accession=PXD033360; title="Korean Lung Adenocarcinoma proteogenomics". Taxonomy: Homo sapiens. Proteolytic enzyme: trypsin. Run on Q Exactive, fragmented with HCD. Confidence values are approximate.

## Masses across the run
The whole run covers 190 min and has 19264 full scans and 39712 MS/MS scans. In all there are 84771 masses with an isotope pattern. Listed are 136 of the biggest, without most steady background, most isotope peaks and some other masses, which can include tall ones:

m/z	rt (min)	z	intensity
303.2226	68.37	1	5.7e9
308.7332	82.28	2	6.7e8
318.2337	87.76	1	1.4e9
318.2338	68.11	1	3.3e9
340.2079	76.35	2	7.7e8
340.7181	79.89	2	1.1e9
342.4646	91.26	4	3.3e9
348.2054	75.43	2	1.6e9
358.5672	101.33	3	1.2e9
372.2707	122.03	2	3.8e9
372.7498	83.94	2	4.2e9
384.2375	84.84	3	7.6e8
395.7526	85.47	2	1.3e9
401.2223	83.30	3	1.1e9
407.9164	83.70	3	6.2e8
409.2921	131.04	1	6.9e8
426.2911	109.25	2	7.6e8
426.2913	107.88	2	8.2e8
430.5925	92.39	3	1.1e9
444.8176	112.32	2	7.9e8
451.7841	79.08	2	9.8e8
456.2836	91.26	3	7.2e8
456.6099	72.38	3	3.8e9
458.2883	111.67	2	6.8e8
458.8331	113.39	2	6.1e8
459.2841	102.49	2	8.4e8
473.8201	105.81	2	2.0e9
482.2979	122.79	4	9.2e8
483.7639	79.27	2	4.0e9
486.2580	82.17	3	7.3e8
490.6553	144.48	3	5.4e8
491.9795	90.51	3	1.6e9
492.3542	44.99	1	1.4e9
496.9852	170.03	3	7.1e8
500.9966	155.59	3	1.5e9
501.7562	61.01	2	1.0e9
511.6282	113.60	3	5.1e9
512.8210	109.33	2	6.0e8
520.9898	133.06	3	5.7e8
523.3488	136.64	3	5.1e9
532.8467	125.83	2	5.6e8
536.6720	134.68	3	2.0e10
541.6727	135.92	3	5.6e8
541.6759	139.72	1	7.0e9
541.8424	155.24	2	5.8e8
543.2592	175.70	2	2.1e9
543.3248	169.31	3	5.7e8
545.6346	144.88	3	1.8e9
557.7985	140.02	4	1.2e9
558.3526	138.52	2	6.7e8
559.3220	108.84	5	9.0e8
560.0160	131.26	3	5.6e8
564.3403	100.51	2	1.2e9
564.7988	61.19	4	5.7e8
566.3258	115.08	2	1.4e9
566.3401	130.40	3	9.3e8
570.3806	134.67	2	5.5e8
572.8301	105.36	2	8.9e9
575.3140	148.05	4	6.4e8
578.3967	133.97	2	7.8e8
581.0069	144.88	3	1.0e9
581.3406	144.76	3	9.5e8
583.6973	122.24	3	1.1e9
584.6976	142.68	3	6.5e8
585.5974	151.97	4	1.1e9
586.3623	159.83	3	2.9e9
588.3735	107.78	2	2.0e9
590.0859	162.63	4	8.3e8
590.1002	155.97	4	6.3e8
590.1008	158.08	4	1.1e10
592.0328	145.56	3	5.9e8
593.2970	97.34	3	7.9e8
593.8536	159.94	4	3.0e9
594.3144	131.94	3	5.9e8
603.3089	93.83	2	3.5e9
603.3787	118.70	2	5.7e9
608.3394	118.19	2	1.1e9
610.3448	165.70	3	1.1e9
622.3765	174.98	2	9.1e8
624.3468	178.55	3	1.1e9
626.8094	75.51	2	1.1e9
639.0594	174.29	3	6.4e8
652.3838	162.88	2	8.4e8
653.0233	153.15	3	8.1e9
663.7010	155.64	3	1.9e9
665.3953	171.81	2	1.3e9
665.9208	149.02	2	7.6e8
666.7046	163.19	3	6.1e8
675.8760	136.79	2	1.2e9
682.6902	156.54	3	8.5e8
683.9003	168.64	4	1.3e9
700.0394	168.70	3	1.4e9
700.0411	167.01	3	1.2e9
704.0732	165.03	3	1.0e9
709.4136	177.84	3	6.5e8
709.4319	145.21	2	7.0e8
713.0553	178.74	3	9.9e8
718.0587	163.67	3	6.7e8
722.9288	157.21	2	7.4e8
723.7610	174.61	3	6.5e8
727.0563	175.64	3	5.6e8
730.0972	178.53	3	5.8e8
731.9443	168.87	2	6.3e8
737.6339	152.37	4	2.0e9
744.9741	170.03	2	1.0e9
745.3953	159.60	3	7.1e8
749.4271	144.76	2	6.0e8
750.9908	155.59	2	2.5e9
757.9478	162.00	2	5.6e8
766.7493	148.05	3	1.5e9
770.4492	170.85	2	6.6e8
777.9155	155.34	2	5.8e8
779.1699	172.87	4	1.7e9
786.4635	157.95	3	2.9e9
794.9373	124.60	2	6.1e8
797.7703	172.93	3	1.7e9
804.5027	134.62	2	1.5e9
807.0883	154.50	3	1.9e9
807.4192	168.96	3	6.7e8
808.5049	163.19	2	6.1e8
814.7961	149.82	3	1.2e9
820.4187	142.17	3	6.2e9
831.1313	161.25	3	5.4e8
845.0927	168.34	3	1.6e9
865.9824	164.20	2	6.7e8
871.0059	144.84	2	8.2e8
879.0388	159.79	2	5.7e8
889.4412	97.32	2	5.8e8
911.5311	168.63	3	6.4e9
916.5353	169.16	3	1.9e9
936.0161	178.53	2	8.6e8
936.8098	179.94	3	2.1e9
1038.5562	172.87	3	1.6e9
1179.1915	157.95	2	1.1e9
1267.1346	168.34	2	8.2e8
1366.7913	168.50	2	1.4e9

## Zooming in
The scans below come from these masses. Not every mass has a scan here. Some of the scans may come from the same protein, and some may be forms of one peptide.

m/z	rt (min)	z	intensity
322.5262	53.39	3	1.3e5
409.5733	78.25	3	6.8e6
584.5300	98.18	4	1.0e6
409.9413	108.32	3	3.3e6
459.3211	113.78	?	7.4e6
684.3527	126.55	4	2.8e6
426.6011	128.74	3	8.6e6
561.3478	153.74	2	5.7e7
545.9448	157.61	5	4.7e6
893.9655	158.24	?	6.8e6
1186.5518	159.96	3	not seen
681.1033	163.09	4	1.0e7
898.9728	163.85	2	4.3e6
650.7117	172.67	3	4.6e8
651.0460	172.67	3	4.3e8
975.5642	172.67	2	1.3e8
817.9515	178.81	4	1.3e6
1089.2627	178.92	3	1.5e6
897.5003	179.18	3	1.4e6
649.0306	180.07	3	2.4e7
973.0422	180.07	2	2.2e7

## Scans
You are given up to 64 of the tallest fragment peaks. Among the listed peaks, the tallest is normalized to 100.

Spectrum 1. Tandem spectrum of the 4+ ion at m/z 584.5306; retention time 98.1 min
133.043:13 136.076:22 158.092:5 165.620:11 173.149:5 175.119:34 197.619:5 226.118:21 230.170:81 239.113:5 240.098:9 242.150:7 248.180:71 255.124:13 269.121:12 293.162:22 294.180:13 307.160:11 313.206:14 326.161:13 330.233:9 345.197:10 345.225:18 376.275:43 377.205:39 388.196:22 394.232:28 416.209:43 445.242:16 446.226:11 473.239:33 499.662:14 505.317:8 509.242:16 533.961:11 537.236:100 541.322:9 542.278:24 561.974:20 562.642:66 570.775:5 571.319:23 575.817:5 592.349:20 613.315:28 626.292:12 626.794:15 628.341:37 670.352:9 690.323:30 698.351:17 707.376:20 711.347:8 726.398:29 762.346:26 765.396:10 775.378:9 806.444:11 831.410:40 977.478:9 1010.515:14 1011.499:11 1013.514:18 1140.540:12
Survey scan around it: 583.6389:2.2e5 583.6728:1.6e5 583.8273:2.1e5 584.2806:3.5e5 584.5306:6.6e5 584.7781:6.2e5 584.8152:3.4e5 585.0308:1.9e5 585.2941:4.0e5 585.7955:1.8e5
What each peak is: y1 = 175.119, y3 = 345.225, y5 = 571.319, y6 = 628.341, y7 = 765.396, b1 = 377.205, b2 = 537.236, b4 = 762.346, y1-17 = 158.092, y9-64 = 977.478, y10-64 = 1140.540, b2-64 = 473.239, b4-64 = 698.351, a2 = 509.242, Imm-C(cam) = 133.043, Imm-Y = 136.076, tag ion = 230.170
Hits:
* (+229.16)-M(+15.99)C(+57.02)PQLQQYEM(+15.99)HGPEGLR [0.90]
Source protein: Alpha-2-macroglobulin (A2M, P01023)

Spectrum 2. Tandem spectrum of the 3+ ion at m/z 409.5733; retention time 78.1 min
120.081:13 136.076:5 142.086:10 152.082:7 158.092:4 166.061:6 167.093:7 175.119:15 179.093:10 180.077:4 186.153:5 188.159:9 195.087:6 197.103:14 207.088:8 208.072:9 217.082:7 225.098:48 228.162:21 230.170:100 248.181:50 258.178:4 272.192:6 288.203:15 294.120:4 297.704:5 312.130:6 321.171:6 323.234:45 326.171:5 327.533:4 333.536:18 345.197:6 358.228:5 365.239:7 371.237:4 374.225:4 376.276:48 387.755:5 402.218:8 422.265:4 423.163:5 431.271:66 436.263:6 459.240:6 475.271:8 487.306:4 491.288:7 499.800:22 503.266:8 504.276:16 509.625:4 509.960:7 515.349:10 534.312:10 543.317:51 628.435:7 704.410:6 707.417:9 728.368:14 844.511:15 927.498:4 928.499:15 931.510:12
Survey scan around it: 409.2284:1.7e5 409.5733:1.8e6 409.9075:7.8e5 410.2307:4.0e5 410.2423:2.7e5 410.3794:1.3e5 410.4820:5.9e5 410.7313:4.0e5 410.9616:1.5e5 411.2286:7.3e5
What each peak is: y1 = 376.276, y3(2+) = 323.234, y4(2+) = 387.755, y5(2+) = 431.271, y6(2+) = 499.800, y6(3+) = 333.536, y7(2+) = 543.317, b1 = 142.086, y2-17 = 515.349, y2-17(2+) = 258.178, y3-17 = 628.435, y5-17 = 844.511, y5-18(2+) = 422.265, y6-17(2+) = 491.288, y7-18(2+) = 534.312, int(SHS-18) = 294.120, int(SHS) = 312.130, tag ion = 230.170
Hits:
* (+42.01)-VSHSELRK(+229.16) [0.99]
Source protein: Phosphoserine phosphatase (PSPH, P78330)

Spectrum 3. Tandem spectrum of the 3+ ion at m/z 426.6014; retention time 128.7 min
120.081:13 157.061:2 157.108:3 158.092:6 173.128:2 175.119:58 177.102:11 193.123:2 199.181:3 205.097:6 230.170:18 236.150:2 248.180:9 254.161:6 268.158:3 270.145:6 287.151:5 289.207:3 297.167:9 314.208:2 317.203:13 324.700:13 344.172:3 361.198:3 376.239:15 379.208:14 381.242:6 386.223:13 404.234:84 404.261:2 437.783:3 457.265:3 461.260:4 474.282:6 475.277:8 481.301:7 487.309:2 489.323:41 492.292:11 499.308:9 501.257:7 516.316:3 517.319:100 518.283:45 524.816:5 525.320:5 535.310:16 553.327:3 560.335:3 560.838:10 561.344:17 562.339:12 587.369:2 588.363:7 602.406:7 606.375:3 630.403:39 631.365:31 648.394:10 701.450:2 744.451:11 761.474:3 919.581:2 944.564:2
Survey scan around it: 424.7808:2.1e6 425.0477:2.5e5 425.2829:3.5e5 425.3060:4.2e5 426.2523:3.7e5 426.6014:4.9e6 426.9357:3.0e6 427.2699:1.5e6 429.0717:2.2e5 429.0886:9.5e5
What each peak is: y1 = 175.119, y4 = 535.310, y4(2+) = 268.158, y5 = 648.394, y5(2+) = 324.700, y6 = 761.474, y6(2+) = 381.242, y7(2+) = 437.783, y8(2+) = 481.301, b1 = 317.203, b2 = 404.234, b3 = 517.319, b4 = 630.403, y1-18 = 157.108, y1-17 = 158.092, y3-17 = 461.260, y4-17 = 518.283, y5-17 = 631.365, y6-17 = 744.451, y8-17 = 944.564, b2-18 = 386.223, b3-18 = 499.308, a1 = 289.207, a2 = 376.239, a3 = 489.323, a4 = 602.406, int(GF-28) = 177.102, int(GF) = 205.097, int(SLL) = 314.208, int(GFR) = 361.198, int(LGFR) = 474.282, Imm-F = 120.081, tag ion = 230.170
Hits:
* (+229.16)-SSLLLGFRR [0.99]
Source protein: Leucine-rich PPR motif-containing protein, mitochondrial (LRPPRC, P42704)

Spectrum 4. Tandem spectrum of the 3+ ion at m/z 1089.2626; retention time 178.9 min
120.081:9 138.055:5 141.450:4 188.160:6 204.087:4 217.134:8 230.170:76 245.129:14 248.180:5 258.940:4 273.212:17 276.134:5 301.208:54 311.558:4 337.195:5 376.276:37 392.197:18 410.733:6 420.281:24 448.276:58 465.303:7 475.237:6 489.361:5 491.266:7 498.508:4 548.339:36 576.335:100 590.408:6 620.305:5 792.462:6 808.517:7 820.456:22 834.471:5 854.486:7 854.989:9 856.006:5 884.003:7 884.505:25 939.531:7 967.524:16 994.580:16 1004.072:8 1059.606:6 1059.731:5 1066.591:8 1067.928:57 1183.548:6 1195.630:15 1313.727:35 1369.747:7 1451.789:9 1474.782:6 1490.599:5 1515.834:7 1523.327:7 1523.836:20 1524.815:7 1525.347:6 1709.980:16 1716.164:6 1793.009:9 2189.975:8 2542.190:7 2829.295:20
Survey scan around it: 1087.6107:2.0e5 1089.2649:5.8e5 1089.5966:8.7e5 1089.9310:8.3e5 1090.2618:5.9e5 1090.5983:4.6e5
What each peak is: y1 = 376.276, y2 = 489.361, y3 = 590.408, y5 = 808.517, y7 = 994.580, y13 = 1709.980, b1 = 301.208, b2 = 448.276, b3 = 576.335, b5 = 820.456, b6 = 967.524, b7 = 1066.591, b8 = 1195.630, y14-64 = 1793.009, y23-17(2+) = 1474.782, a1 = 273.212, a2 = 420.281, a3 = 548.339, a5 = 792.462, a6 = 939.531, p-64(3+) = 1067.928, int(PF-28) = 217.134, int(PF) = 245.129, int(FQ) = 276.134, int(PFF) = 392.197, int(PFFV) = 491.266, int(PFFVE) = 620.305, Imm-F = 120.081, tag ion = 230.170
Hits:
* (+229.16)-AFQPFFVELTM(+15.99)PYSVIRGEAFTLK(+229.16) [0.99]
Source protein: Alpha-2-macroglobulin (A2M, P01023)

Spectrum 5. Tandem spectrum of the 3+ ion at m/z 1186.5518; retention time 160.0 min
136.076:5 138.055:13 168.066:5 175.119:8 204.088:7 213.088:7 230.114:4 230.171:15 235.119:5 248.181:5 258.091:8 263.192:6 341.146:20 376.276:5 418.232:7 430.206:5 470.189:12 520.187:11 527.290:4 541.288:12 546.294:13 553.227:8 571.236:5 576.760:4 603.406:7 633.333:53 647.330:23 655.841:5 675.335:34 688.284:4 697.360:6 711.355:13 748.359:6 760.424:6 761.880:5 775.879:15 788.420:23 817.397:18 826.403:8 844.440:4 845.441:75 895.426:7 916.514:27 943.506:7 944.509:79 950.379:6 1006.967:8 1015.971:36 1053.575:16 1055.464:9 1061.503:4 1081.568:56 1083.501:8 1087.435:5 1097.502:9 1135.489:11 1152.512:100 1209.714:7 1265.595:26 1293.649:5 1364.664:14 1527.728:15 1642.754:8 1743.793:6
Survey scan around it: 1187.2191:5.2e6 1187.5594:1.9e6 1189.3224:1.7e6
What each peak is: y1 = 175.119, y6 = 633.333, y7 = 748.359, y8 = 895.426, y9 = 1055.464, y10 = 1152.512, y10(2+) = 576.760, y11 = 1265.595, y12 = 1364.664, y13 = 1527.728, y14 = 1642.754, y15 = 1743.793, b2 = 418.232, b3 = 546.294, b4 = 675.335, b5 = 788.420, b6 = 845.441, b7 = 944.509, b8 = 1081.568, b8(2+) = 541.288, b10 = 1293.649, b10(2+) = 647.330, b11(2+) = 711.355, b12(2+) = 775.879, b13(2+) = 826.403, b16(2+) = 1015.971, b17(2+) = 1097.502, y4-17 = 430.206, y10-17 = 1135.489, b13-18(2+) = 817.397, b16-18(2+) = 1006.967, a5 = 760.424, a7 = 916.514, a8 = 1053.575, int(PD) = 213.088, int(HP) = 235.119, int(PC(+57.02)) = 258.091, int(PDQ) = 341.146, int(PDQE) = 470.189, int(PC(+57.02)FD) = 520.187, int(PDQET) = 571.236, Imm-Y = 136.076, tag ion = 230.171
Hits:
* (+229.16)-GMQELGVHPDQETYTDYVIPC(+57.02)FDSVNSAR [0.99]
Source protein: Leucine-rich PPR motif-containing protein, mitochondrial (LRPPRC, P42704)

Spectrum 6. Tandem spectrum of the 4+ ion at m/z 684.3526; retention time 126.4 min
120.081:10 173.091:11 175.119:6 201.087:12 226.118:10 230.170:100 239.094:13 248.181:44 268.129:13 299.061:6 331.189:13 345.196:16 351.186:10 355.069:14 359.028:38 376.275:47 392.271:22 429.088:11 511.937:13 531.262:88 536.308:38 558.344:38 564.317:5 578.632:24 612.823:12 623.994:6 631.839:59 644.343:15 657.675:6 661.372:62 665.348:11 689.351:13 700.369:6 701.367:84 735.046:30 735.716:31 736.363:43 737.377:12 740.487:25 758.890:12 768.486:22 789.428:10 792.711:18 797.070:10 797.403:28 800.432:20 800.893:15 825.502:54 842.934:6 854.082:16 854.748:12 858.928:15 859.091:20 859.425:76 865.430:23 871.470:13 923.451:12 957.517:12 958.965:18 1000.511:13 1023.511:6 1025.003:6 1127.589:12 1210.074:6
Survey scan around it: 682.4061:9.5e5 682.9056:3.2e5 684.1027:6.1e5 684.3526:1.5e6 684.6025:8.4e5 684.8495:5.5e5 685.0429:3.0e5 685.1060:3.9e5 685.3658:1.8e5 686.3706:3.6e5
What each peak is: y1 = 376.275, y2 = 536.308, y3 = 665.348, y5 = 865.430, y9(2+) = 631.839, y10(2+) = 689.351, y11(3+) = 511.937, y13(3+) = 578.632, y18(3+) = 735.046, y20(3+) = 797.070, b1 = 345.196, b3 = 531.262, b4 = 644.343, b5 = 701.367, b6 = 800.432, b7 = 871.470, b8 = 1000.511, b12(2+) = 736.363, y11-17(2+) = 758.890, y13-17(2+) = 858.928, y14-17(2+) = 923.451, y15-17(2+) = 958.965, int(AE-28) = 173.091, int(AE) = 201.087, tag ion = 230.170, y20(3+) isotope = 797.403, y13-17(2+) isotope = 859.425
Hits:
* (+229.16)-DADIGVAEAERDAGIREAEC(+57.02)K(+229.16) as its M+1 isotope [0.99]
Source protein: Flotillin-2 (FLOT2, Q14254)

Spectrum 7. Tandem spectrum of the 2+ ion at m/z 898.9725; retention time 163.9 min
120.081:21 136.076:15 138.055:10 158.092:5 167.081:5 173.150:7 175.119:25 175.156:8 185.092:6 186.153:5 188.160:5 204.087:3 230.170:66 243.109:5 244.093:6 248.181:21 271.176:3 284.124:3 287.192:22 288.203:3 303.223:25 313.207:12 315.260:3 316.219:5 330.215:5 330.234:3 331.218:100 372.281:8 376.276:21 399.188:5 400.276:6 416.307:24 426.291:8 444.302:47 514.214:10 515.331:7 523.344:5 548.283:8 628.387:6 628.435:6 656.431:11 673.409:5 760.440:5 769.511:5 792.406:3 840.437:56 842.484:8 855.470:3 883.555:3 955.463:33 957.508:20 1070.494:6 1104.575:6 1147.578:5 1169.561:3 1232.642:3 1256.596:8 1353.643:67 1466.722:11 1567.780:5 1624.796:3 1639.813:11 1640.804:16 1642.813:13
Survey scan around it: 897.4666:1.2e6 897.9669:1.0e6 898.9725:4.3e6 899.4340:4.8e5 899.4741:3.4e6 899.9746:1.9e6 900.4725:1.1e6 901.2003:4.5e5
What each peak is: y1 = 175.119, y2 = 288.203, y6 = 840.437, y7 = 955.463, y8 = 1070.494, y9 = 1169.561, y10 = 1256.596, y11 = 1353.643, y12 = 1466.722, b1 = 331.218, b2 = 444.302, b4 = 628.387, b6 = 842.484, b7 = 957.508, b8 = 1104.575, b9 = 1232.642, y1-17 = 158.092, y2-17 = 271.176, y4-17 = 548.283, b2-18 = 426.291, b3-18 = 523.344, a1 = 303.223, a2 = 416.307, int(PS-18) = 167.081, int(PS) = 185.092, int(QN) = 243.109, int(PSVD) = 399.188, int(PSVDD) = 514.214, Imm-F = 120.081, Imm-Y = 136.076, tag ion = 230.170
Hits:
* (+229.16)-TIPSVDDFQNYLR [0.99]
Source protein: Ras and Rab interactor 2 (RIN2, Q8WYP3)

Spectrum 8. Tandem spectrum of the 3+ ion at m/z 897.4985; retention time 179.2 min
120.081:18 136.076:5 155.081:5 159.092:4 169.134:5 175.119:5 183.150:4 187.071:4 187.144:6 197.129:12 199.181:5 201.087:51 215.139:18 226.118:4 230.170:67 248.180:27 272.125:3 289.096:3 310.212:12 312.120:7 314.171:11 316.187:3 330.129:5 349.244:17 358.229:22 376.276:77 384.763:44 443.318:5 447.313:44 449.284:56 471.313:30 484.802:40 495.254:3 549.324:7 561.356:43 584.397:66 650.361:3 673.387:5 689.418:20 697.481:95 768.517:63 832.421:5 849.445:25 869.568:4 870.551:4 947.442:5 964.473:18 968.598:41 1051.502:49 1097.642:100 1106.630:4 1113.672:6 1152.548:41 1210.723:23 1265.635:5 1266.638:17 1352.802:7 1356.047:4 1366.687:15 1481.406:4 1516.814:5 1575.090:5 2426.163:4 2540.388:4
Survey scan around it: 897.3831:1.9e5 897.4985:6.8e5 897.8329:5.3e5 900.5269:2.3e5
What each peak is: y1 = 376.276, y2 = 447.313, y3 = 561.356, y4 = 689.418, y5 = 849.445, y6 = 964.473, y7 = 1051.502, y8 = 1152.548, y9 = 1265.635, y10 = 1366.687, b1 = 358.229, b2 = 471.313, b3 = 584.397, b4 = 697.481, b5 = 768.517, b7 = 968.598, b8 = 1097.642, b9 = 1210.723, y5-17 = 832.421, y6-17 = 947.442, a2 = 443.318, int(LT-28) = 187.144, int(LT-18) = 197.129, int(AE) = 201.087, int(LT) = 215.139, int(AEA) = 272.125, int(C(+57.02)Q) = 289.096, int(EAE-18) = 312.120, int(LAE) = 314.171, int(TLT) = 316.187, int(EAE) = 330.129, tag ion = 230.170, y9 isotope = 1266.638
Hits:
* (+229.16)-QLLLAEAELLTLTSDC(+57.02)QNAK(+229.16) as its M+1 isotope [0.99]
Source protein: Ectopic P granules protein 5 homolog (EPG5, Q9HCE0)

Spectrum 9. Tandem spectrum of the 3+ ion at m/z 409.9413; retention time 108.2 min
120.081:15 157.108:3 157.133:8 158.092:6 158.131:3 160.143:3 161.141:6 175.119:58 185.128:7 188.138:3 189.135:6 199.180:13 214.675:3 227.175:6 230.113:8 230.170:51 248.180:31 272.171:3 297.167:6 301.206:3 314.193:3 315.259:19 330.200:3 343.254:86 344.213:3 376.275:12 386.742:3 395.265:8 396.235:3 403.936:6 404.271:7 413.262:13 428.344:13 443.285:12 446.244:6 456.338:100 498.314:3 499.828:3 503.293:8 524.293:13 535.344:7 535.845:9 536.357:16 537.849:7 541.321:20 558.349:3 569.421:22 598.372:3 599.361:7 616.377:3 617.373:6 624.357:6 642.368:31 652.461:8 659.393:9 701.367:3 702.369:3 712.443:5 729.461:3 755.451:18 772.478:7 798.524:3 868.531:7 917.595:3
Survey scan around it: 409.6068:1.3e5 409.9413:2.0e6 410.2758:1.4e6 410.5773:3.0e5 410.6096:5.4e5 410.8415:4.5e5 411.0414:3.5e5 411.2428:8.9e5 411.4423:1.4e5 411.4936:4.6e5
What each peak is: y1 = 175.119, y4 = 558.349, y5 = 659.393, y5(2+) = 330.200, y6 = 772.478, y6(2+) = 386.742, y7(2+) = 443.285, b1 = 343.254, b2 = 456.338, b3 = 569.421, b5 = 798.524, y1-18 = 157.108, y1-17 = 158.092, y2-17 = 314.193, y3-17 = 413.262, y4-17 = 541.321, y5-17 = 642.368, y6-17 = 755.451, y7-17 = 868.531, b4-18 = 652.461, a1 = 315.259, a2 = 428.344, p-18(3+) = 403.936, int(II-28) = 199.180, int(II) = 227.175, int(TQ) = 230.113, tag ion = 230.170, p-18(3+) isotope = 404.271
Hits:
* (+229.16)-LIITQVRR [0.99]
Source protein: Leucine-rich PPR motif-containing protein, mitochondrial (LRPPRC, P42704)

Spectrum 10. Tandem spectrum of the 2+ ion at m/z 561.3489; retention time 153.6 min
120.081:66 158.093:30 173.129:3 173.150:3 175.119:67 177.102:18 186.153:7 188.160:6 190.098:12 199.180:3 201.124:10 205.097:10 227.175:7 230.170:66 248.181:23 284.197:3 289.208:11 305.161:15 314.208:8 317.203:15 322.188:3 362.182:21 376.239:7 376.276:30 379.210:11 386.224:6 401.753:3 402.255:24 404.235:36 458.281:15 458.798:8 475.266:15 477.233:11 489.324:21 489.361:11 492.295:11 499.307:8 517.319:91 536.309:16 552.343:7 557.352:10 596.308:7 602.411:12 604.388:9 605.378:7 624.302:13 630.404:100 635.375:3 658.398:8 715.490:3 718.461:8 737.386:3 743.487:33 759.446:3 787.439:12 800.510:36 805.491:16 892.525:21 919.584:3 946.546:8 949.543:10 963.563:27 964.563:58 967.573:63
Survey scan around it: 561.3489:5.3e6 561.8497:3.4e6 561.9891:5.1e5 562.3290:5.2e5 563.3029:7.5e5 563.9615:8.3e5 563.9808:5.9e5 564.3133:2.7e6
Relative to scan 3, this peptide measures about 156.10 Da lighter. Shared peaks include that scan's b1, b2, b3, b4 and y1. Moved by the same mass: that scan's y4 to 379.210 (y3 here), y5 to 492.295 (y4 here), y6 to 605.378 (y5 here).
What each peak is: y1 = 175.119, y2 = 322.188, y3 = 379.210, y4 = 492.295, y5 = 605.378, y6 = 718.461, y7 = 805.491, b1 = 317.203, b2 = 404.235, b3 = 517.319, b4 = 630.404, b5 = 743.487, b6 = 800.510, y1-17 = 158.093, y2-17 = 305.161, y3-17 = 362.182, y4-17 = 475.266, b2-18 = 386.224, b3-18 = 499.307, a1 = 289.208, a2 = 376.239, a3 = 489.324, a4 = 602.411, a5 = 715.490, p-18(2+) = 552.343, int(SL-28) = 173.129, int(GF-28) = 177.102, int(LL-28) = 199.180, int(SL) = 201.124, int(GF) = 205.097, int(LL) = 227.175, int(LLG) = 284.197, int(SLL) = 314.208, Imm-F = 120.081, tag ion = 230.170
Hits:
* (+229.16)-SSLLLGFR [0.99]
Source protein: Leucine-rich PPR motif-containing protein, mitochondrial (LRPPRC, P42704)

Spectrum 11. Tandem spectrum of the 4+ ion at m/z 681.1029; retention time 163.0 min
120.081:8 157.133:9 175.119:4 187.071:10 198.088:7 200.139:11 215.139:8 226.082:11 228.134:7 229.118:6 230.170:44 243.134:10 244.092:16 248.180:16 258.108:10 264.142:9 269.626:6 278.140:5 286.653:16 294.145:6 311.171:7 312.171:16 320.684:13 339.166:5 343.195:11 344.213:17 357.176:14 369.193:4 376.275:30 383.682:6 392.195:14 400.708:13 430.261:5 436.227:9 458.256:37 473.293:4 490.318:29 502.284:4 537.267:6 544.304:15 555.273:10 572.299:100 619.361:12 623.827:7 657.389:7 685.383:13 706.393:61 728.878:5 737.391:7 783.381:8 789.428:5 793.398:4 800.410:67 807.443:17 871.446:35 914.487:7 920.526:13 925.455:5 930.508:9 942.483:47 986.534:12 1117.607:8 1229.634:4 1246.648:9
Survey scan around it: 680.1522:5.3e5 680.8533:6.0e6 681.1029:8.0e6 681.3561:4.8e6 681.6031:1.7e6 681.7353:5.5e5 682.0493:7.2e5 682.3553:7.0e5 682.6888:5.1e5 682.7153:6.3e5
What each peak is: y1 = 376.275, y2 = 490.318, y3 = 619.361, y4 = 706.393, y5 = 807.443, y6 = 920.526, b1 = 344.213, b2 = 458.256, b3 = 572.299, b4 = 685.383, b5 = 800.410, b6 = 871.446, b7 = 942.483, y2-17 = 473.293, y5-18 = 789.428, y8-64 = 1117.607, y9-64 = 1246.648, b3-17 = 555.273, b5-17 = 783.381, b7-17 = 925.455, a2 = 430.261, a3 = 544.304, a4 = 657.389, a7 = 914.487, int(DA) = 187.071, int(NI-28) = 200.139, int(LT) = 215.139, int(EN-18) = 226.082, int(NI) = 228.134, int(ID) = 229.118, int(IE) = 243.134, int(EN) = 244.092, int(DAA) = 258.108, int(IEN-18) = 339.166, int(IEN) = 357.176, tag ion = 230.170
Hits:
* (+229.16)-NNNIDAAIENIENM(+15.99)LTSENK(+229.16) [0.99]
Source protein: Leucine-rich PPR motif-containing protein, mitochondrial (LRPPRC, P42704)

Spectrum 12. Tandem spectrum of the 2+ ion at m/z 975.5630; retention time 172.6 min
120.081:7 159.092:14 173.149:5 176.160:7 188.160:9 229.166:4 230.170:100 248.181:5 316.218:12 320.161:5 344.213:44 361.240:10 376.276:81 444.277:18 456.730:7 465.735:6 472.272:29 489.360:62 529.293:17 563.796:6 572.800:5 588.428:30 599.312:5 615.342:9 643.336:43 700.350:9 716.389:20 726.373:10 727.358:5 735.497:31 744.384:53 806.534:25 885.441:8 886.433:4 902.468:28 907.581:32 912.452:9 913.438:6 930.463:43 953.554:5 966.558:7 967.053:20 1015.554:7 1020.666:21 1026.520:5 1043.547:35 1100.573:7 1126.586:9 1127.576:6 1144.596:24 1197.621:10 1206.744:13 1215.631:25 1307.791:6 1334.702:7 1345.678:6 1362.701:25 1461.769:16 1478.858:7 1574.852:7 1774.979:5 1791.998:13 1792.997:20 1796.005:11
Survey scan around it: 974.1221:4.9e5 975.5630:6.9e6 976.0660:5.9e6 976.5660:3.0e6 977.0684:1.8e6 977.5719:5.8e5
What each peak is: y1 = 376.276, y2 = 489.360, y3 = 588.428, y4 = 735.497, y5 = 806.534, y6 = 907.581, y7 = 1020.666, y8 = 1206.744, y9 = 1307.791, y11 = 1478.858, b1 = 344.213, b2 = 472.272, b3 = 529.293, b4 = 643.336, b5 = 744.384, b6 = 930.463, b7 = 1043.547, b8 = 1144.596, b9 = 1215.631, b10 = 1362.701, b11 = 1461.769, b12 = 1574.852, b5-18 = 726.373, b5-17 = 727.358, b6-18 = 912.452, b6-17 = 913.438, b7-17 = 1026.520, b8-18 = 1126.586, b8-17 = 1127.576, b9-18 = 1197.621, b10-17 = 1345.678, a1 = 316.218, a2 = 444.277, a4 = 615.342, a5 = 716.389, a6 = 902.468, a7 = 1015.554, a10 = 1334.702, p-18(2+) = 966.558, p-17(2+) = 967.053, int(TAF) = 320.161, Imm-F = 120.081, Imm-W = 159.092, tag ion = 230.170
Hits:
* (+229.16)-NQGNTWLTAFVLK(+229.16) [0.99]
Source protein: Alpha-2-macroglobulin (A2M, P01023) (or a close relative)

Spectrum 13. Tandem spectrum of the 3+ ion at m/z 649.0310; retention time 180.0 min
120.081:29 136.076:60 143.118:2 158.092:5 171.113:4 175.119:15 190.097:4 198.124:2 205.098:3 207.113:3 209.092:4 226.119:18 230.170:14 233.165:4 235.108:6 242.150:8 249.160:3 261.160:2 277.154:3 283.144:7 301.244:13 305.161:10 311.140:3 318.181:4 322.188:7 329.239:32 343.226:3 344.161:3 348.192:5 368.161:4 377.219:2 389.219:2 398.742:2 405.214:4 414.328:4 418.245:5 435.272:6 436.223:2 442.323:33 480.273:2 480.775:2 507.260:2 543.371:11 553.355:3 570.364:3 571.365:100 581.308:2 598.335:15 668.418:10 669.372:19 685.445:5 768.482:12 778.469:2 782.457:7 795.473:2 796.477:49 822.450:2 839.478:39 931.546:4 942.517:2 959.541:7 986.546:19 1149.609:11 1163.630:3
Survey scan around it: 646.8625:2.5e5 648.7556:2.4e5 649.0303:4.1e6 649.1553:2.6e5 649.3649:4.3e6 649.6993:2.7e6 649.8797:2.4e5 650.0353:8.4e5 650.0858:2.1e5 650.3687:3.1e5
What each peak is: y1 = 175.119, y2 = 322.188, y3 = 435.272, y4 = 598.335, y5 = 669.372, y6 = 782.457, y7 = 839.478, y8 = 986.546, y9 = 1149.609, b1 = 329.239, b2 = 442.323, b3 = 571.365, b4 = 668.418, b5 = 796.477, b6 = 959.541, b8 = 1163.630, y1-17 = 158.092, y2-17 = 305.161, y3-17 = 418.245, y4-17 = 581.308, y7-17 = 822.450, b3-18 = 553.355, b5-18 = 778.469, b6-17 = 942.517, a1 = 301.244, a2 = 414.328, a3 = 543.371, a5 = 768.482, a6 = 931.546, int(GL-28) = 143.118, int(GL) = 171.113, int(PQ-28) = 198.124, int(FG) = 205.098, int(AY-28) = 207.113, int(PQ) = 226.119, int(LF-28) = 233.165, int(AY) = 235.108, int(GLA) = 242.150, int(YL-28) = 249.160, int(LF) = 261.160, int(YL) = 277.154, int(YF-28) = 283.144, int(YF) = 311.140, int(FGL) = 318.181, int(LAY) = 348.192, int(YFG) = 368.161, int(FGLA) = 389.219, int(GLAY) = 405.214, Imm-F = 120.081, Imm-Y = 136.076, tag ion = 230.170
Hits:
* (+229.16)-VIEPQYFGLAYLFR [0.99]
Source protein: Leucine-rich PPR motif-containing protein, mitochondrial (LRPPRC, P42704)

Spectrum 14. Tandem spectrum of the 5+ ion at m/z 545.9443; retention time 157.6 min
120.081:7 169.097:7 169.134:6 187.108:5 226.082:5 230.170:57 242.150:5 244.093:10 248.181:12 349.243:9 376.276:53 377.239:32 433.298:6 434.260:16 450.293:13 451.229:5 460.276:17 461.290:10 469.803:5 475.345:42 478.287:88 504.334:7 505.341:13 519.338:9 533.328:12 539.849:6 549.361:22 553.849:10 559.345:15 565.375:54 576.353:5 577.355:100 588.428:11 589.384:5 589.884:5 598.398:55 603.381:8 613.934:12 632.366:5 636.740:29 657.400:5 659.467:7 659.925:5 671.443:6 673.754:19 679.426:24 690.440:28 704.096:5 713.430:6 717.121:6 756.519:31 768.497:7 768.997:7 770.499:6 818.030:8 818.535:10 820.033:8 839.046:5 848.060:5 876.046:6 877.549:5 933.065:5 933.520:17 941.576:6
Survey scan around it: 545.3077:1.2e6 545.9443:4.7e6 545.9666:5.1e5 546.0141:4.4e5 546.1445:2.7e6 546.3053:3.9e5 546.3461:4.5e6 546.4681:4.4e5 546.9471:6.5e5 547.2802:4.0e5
What each peak is: y1 = 376.276, y2 = 475.345, y3 = 588.428, y4 = 659.467, y5 = 756.519, y7(2+) = 613.934, y8(2+) = 671.443, y11(3+) = 565.375, y12(3+) = 598.398, y13(3+) = 636.740, y14(3+) = 679.426, y15(3+) = 717.121, b1 = 377.239, b2 = 478.287, b3 = 577.355, b4 = 690.440, b6 = 933.520, b13(3+) = 657.400, b15(3+) = 713.430, y11-17(2+) = 839.046, b2-18 = 460.276, b3-18 = 559.345, a1 = 349.243, a2 = 450.293, a3 = 549.361, int(PA) = 169.097, int(LQ) = 242.150, int(QD) = 244.093, Imm-F = 120.081, tag ion = 230.170
Hits:
* (+229.16)-FTVLQDVPVRDLK(+229.16)PAIVK(+229.16) [0.99]
Source protein: Alpha-2-macroglobulin (A2M, P01023)

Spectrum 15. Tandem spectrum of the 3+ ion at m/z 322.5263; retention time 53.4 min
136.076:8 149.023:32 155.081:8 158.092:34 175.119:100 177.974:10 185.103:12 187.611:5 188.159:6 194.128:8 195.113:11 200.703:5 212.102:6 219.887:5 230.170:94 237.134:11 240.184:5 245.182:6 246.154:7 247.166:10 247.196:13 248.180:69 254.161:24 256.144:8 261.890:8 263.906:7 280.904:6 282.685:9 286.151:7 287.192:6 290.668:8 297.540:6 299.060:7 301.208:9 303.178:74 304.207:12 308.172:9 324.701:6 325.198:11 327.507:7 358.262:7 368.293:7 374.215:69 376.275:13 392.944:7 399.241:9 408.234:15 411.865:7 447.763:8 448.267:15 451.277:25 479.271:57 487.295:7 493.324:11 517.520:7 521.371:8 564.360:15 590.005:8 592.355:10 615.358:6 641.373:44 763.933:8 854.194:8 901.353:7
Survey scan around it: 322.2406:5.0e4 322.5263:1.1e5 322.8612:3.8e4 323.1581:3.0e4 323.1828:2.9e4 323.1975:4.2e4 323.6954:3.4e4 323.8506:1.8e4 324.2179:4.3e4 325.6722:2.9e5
What each peak is: y1 = 175.119, y2 = 246.154, y3 = 303.178, y4 = 374.215, y4(2+) = 187.611, y5 = 487.295, y7 = 641.373, y8(2+) = 399.241, y9(2+) = 447.763, b3 = 325.198, b5 = 479.271, b6 = 592.355, y1-17 = 158.092, y3-17 = 286.151, b3-17 = 308.172, a5 = 451.277, a6 = 564.360, int(PG) = 155.081, int(PR) = 254.161, int(PRPG) = 408.234
Hits:
* APRPGLAGAR [0.99]
Source protein: KN motif and ankyrin repeat domain-containing protein 3 (KANK3, Q6NY19)

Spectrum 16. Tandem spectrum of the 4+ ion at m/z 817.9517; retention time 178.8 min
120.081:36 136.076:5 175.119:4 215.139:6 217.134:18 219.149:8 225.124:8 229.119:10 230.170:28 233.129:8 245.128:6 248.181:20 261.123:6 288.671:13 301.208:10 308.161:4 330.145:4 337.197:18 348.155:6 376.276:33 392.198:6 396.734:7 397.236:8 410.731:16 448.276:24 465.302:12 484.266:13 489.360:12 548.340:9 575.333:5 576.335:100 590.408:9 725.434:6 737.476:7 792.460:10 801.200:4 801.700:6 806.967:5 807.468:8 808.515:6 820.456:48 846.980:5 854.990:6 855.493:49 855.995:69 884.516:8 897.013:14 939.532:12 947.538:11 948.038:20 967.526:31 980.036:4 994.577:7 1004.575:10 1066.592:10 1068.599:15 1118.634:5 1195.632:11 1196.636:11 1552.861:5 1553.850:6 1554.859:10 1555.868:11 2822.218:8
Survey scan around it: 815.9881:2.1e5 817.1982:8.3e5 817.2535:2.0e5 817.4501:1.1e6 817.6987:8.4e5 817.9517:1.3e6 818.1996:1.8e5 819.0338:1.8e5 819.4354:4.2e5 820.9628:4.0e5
What each peak is: y1 = 376.276, y2 = 489.360, y3 = 590.408, y4 = 737.476, y5 = 808.515, y7 = 994.577, y11(2+) = 725.434, y12(2+) = 806.967, y13(2+) = 855.493, b1 = 301.208, b2 = 448.276, b3 = 576.335, b5 = 820.456, b6 = 967.526, b7 = 1066.592, b8 = 1195.632, y13-17(2+) = 846.980, a3 = 548.340, a5 = 792.460, a6 = 939.532, p-64(4+) = 801.200, int(LT) = 215.139, int(PF-28) = 217.134, int(VE) = 229.119, int(PY-28) = 233.129, int(PF) = 245.128, int(PY) = 261.123, int(PYS-18) = 330.145, int(PYS) = 348.155, int(PFF) = 392.198, Imm-F = 120.081, Imm-Y = 136.076, tag ion = 230.170, y12(2+) isotope = 807.468, y13(2+) isotope = 855.995, b8 isotope = 1196.636
Hits:
* (+229.16)-AFQPFFVELTM(+15.99)PYSVIRGEAFTLK(+229.16) as its M+3 isotope [0.99]
Source protein: Alpha-2-macroglobulin (A2M, P01023)

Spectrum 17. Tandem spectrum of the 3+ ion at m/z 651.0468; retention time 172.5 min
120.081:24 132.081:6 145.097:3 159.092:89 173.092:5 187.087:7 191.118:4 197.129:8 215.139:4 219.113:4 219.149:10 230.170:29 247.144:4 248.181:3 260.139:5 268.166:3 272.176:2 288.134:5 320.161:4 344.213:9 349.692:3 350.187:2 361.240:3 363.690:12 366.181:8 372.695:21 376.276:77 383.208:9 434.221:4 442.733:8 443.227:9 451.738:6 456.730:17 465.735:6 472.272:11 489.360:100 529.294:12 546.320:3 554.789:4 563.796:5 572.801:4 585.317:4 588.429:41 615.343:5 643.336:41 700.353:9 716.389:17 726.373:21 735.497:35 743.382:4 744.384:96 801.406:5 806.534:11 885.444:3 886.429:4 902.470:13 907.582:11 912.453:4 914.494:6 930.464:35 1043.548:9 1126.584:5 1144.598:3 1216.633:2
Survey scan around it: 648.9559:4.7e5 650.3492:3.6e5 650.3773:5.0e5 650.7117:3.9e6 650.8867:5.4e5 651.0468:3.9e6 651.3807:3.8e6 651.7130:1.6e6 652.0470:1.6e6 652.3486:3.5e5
What each peak is: y1 = 376.276, y2 = 489.360, y3 = 588.429, y4 = 735.497, y5 = 806.534, y6 = 907.582, b1 = 344.213, b2 = 472.272, b3 = 529.294, b4 = 643.336, b5 = 744.384, b6 = 930.464, b7 = 1043.548, b8 = 1144.598, b5-18 = 726.373, b6-18 = 912.453, b8-18 = 1126.584, a4 = 615.343, a5 = 716.389, a6 = 902.470, int(TA-28) = 145.097, int(TA) = 173.092, int(AF-28) = 191.118, int(LT-18) = 197.129, int(LT) = 215.139, int(AF) = 219.113, int(FV-28) = 219.149, int(FV) = 247.144, int(TW-28) = 260.139, int(TW) = 288.134, int(TAF) = 320.161, Imm-F = 120.081, Imm-W = 159.092, tag ion = 230.170
Hits:
* (+229.16)-NQGNTWLTAFVLK(+229.16) as its M+1 isotope [0.99]
Source protein: Alpha-2-macroglobulin (A2M, P01023) (or a close relative)

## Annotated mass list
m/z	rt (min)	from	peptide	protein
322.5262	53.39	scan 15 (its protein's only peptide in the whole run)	APRPGLAGAR	KANK3 (rests on one peptide)
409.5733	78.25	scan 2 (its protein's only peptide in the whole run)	(+42.01)-VSHSELRK(+229.16)	PSPH (rests on one peptide)
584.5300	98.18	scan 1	(+229.16)-M(+15.99)C(+57.02)PQLQQYEM(+15.99)HGPEGLR	A2M
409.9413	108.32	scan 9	(+229.16)-LIITQVRR	LRPPRC
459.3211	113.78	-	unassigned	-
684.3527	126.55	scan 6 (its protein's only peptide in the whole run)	(+229.16)-DADIGVAEAERDAGIREAEC(+57.02)K(+229.16) as its M+1 isotope	FLOT2 (rests on one peptide)
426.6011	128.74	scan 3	(+229.16)-SSLLLGFRR	LRPPRC
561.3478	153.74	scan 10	(+229.16)-SSLLLGFR	LRPPRC
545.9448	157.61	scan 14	(+229.16)-FTVLQDVPVRDLK(+229.16)PAIVK(+229.16)	A2M
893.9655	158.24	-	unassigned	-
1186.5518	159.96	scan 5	(+229.16)-GMQELGVHPDQETYTDYVIPC(+57.02)FDSVNSAR	LRPPRC
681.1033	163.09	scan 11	(+229.16)-NNNIDAAIENIENM(+15.99)LTSENK(+229.16)	LRPPRC
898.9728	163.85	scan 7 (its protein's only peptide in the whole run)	(+229.16)-TIPSVDDFQNYLR	RIN2 (rests on one peptide)
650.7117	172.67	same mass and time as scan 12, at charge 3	(+229.16)-NQGNTWLTAFVLK(+229.16)	A2M (or a close relative)
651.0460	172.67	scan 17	(+229.16)-NQGNTWLTAFVLK(+229.16) as its M+1 isotope	A2M (or a close relative)
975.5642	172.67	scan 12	(+229.16)-NQGNTWLTAFVLK(+229.16)	A2M (or a close relative)
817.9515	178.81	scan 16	(+229.16)-AFQPFFVELTM(+15.99)PYSVIRGEAFTLK(+229.16) as its M+3 isotope	A2M
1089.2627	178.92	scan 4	(+229.16)-AFQPFFVELTM(+15.99)PYSVIRGEAFTLK(+229.16)	A2M
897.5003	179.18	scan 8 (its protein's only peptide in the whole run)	(+229.16)-QLLLAEAELLTLTSDC(+57.02)QNAK(+229.16) as its M+1 isotope	EPG5 (rests on one peptide)
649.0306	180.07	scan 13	(+229.16)-VIEPQYFGLAYLFR	LRPPRC
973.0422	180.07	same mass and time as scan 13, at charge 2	(+229.16)-VIEPQYFGLAYLFR	LRPPRC

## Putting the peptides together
- Scans 1, 4, 12, 14, 16 and 17: 4 peptides of Alpha-2-macroglobulin (A2M, P01023). These scans cover residues 688-704, 788-811, 1035-1047 and 1431-1448 of its 1474 residues. 1 of the peptides could also come from a close relative.
- Scans 3, 5, 9, 10, 11 and 13: 6 peptides of Leucine-rich PPR motif-containing protein, mitochondrial (LRPPRC, P42704). These scans cover residues 464-492, 542-550, 1110-1117 and 1190-1223 of its 1394 residues.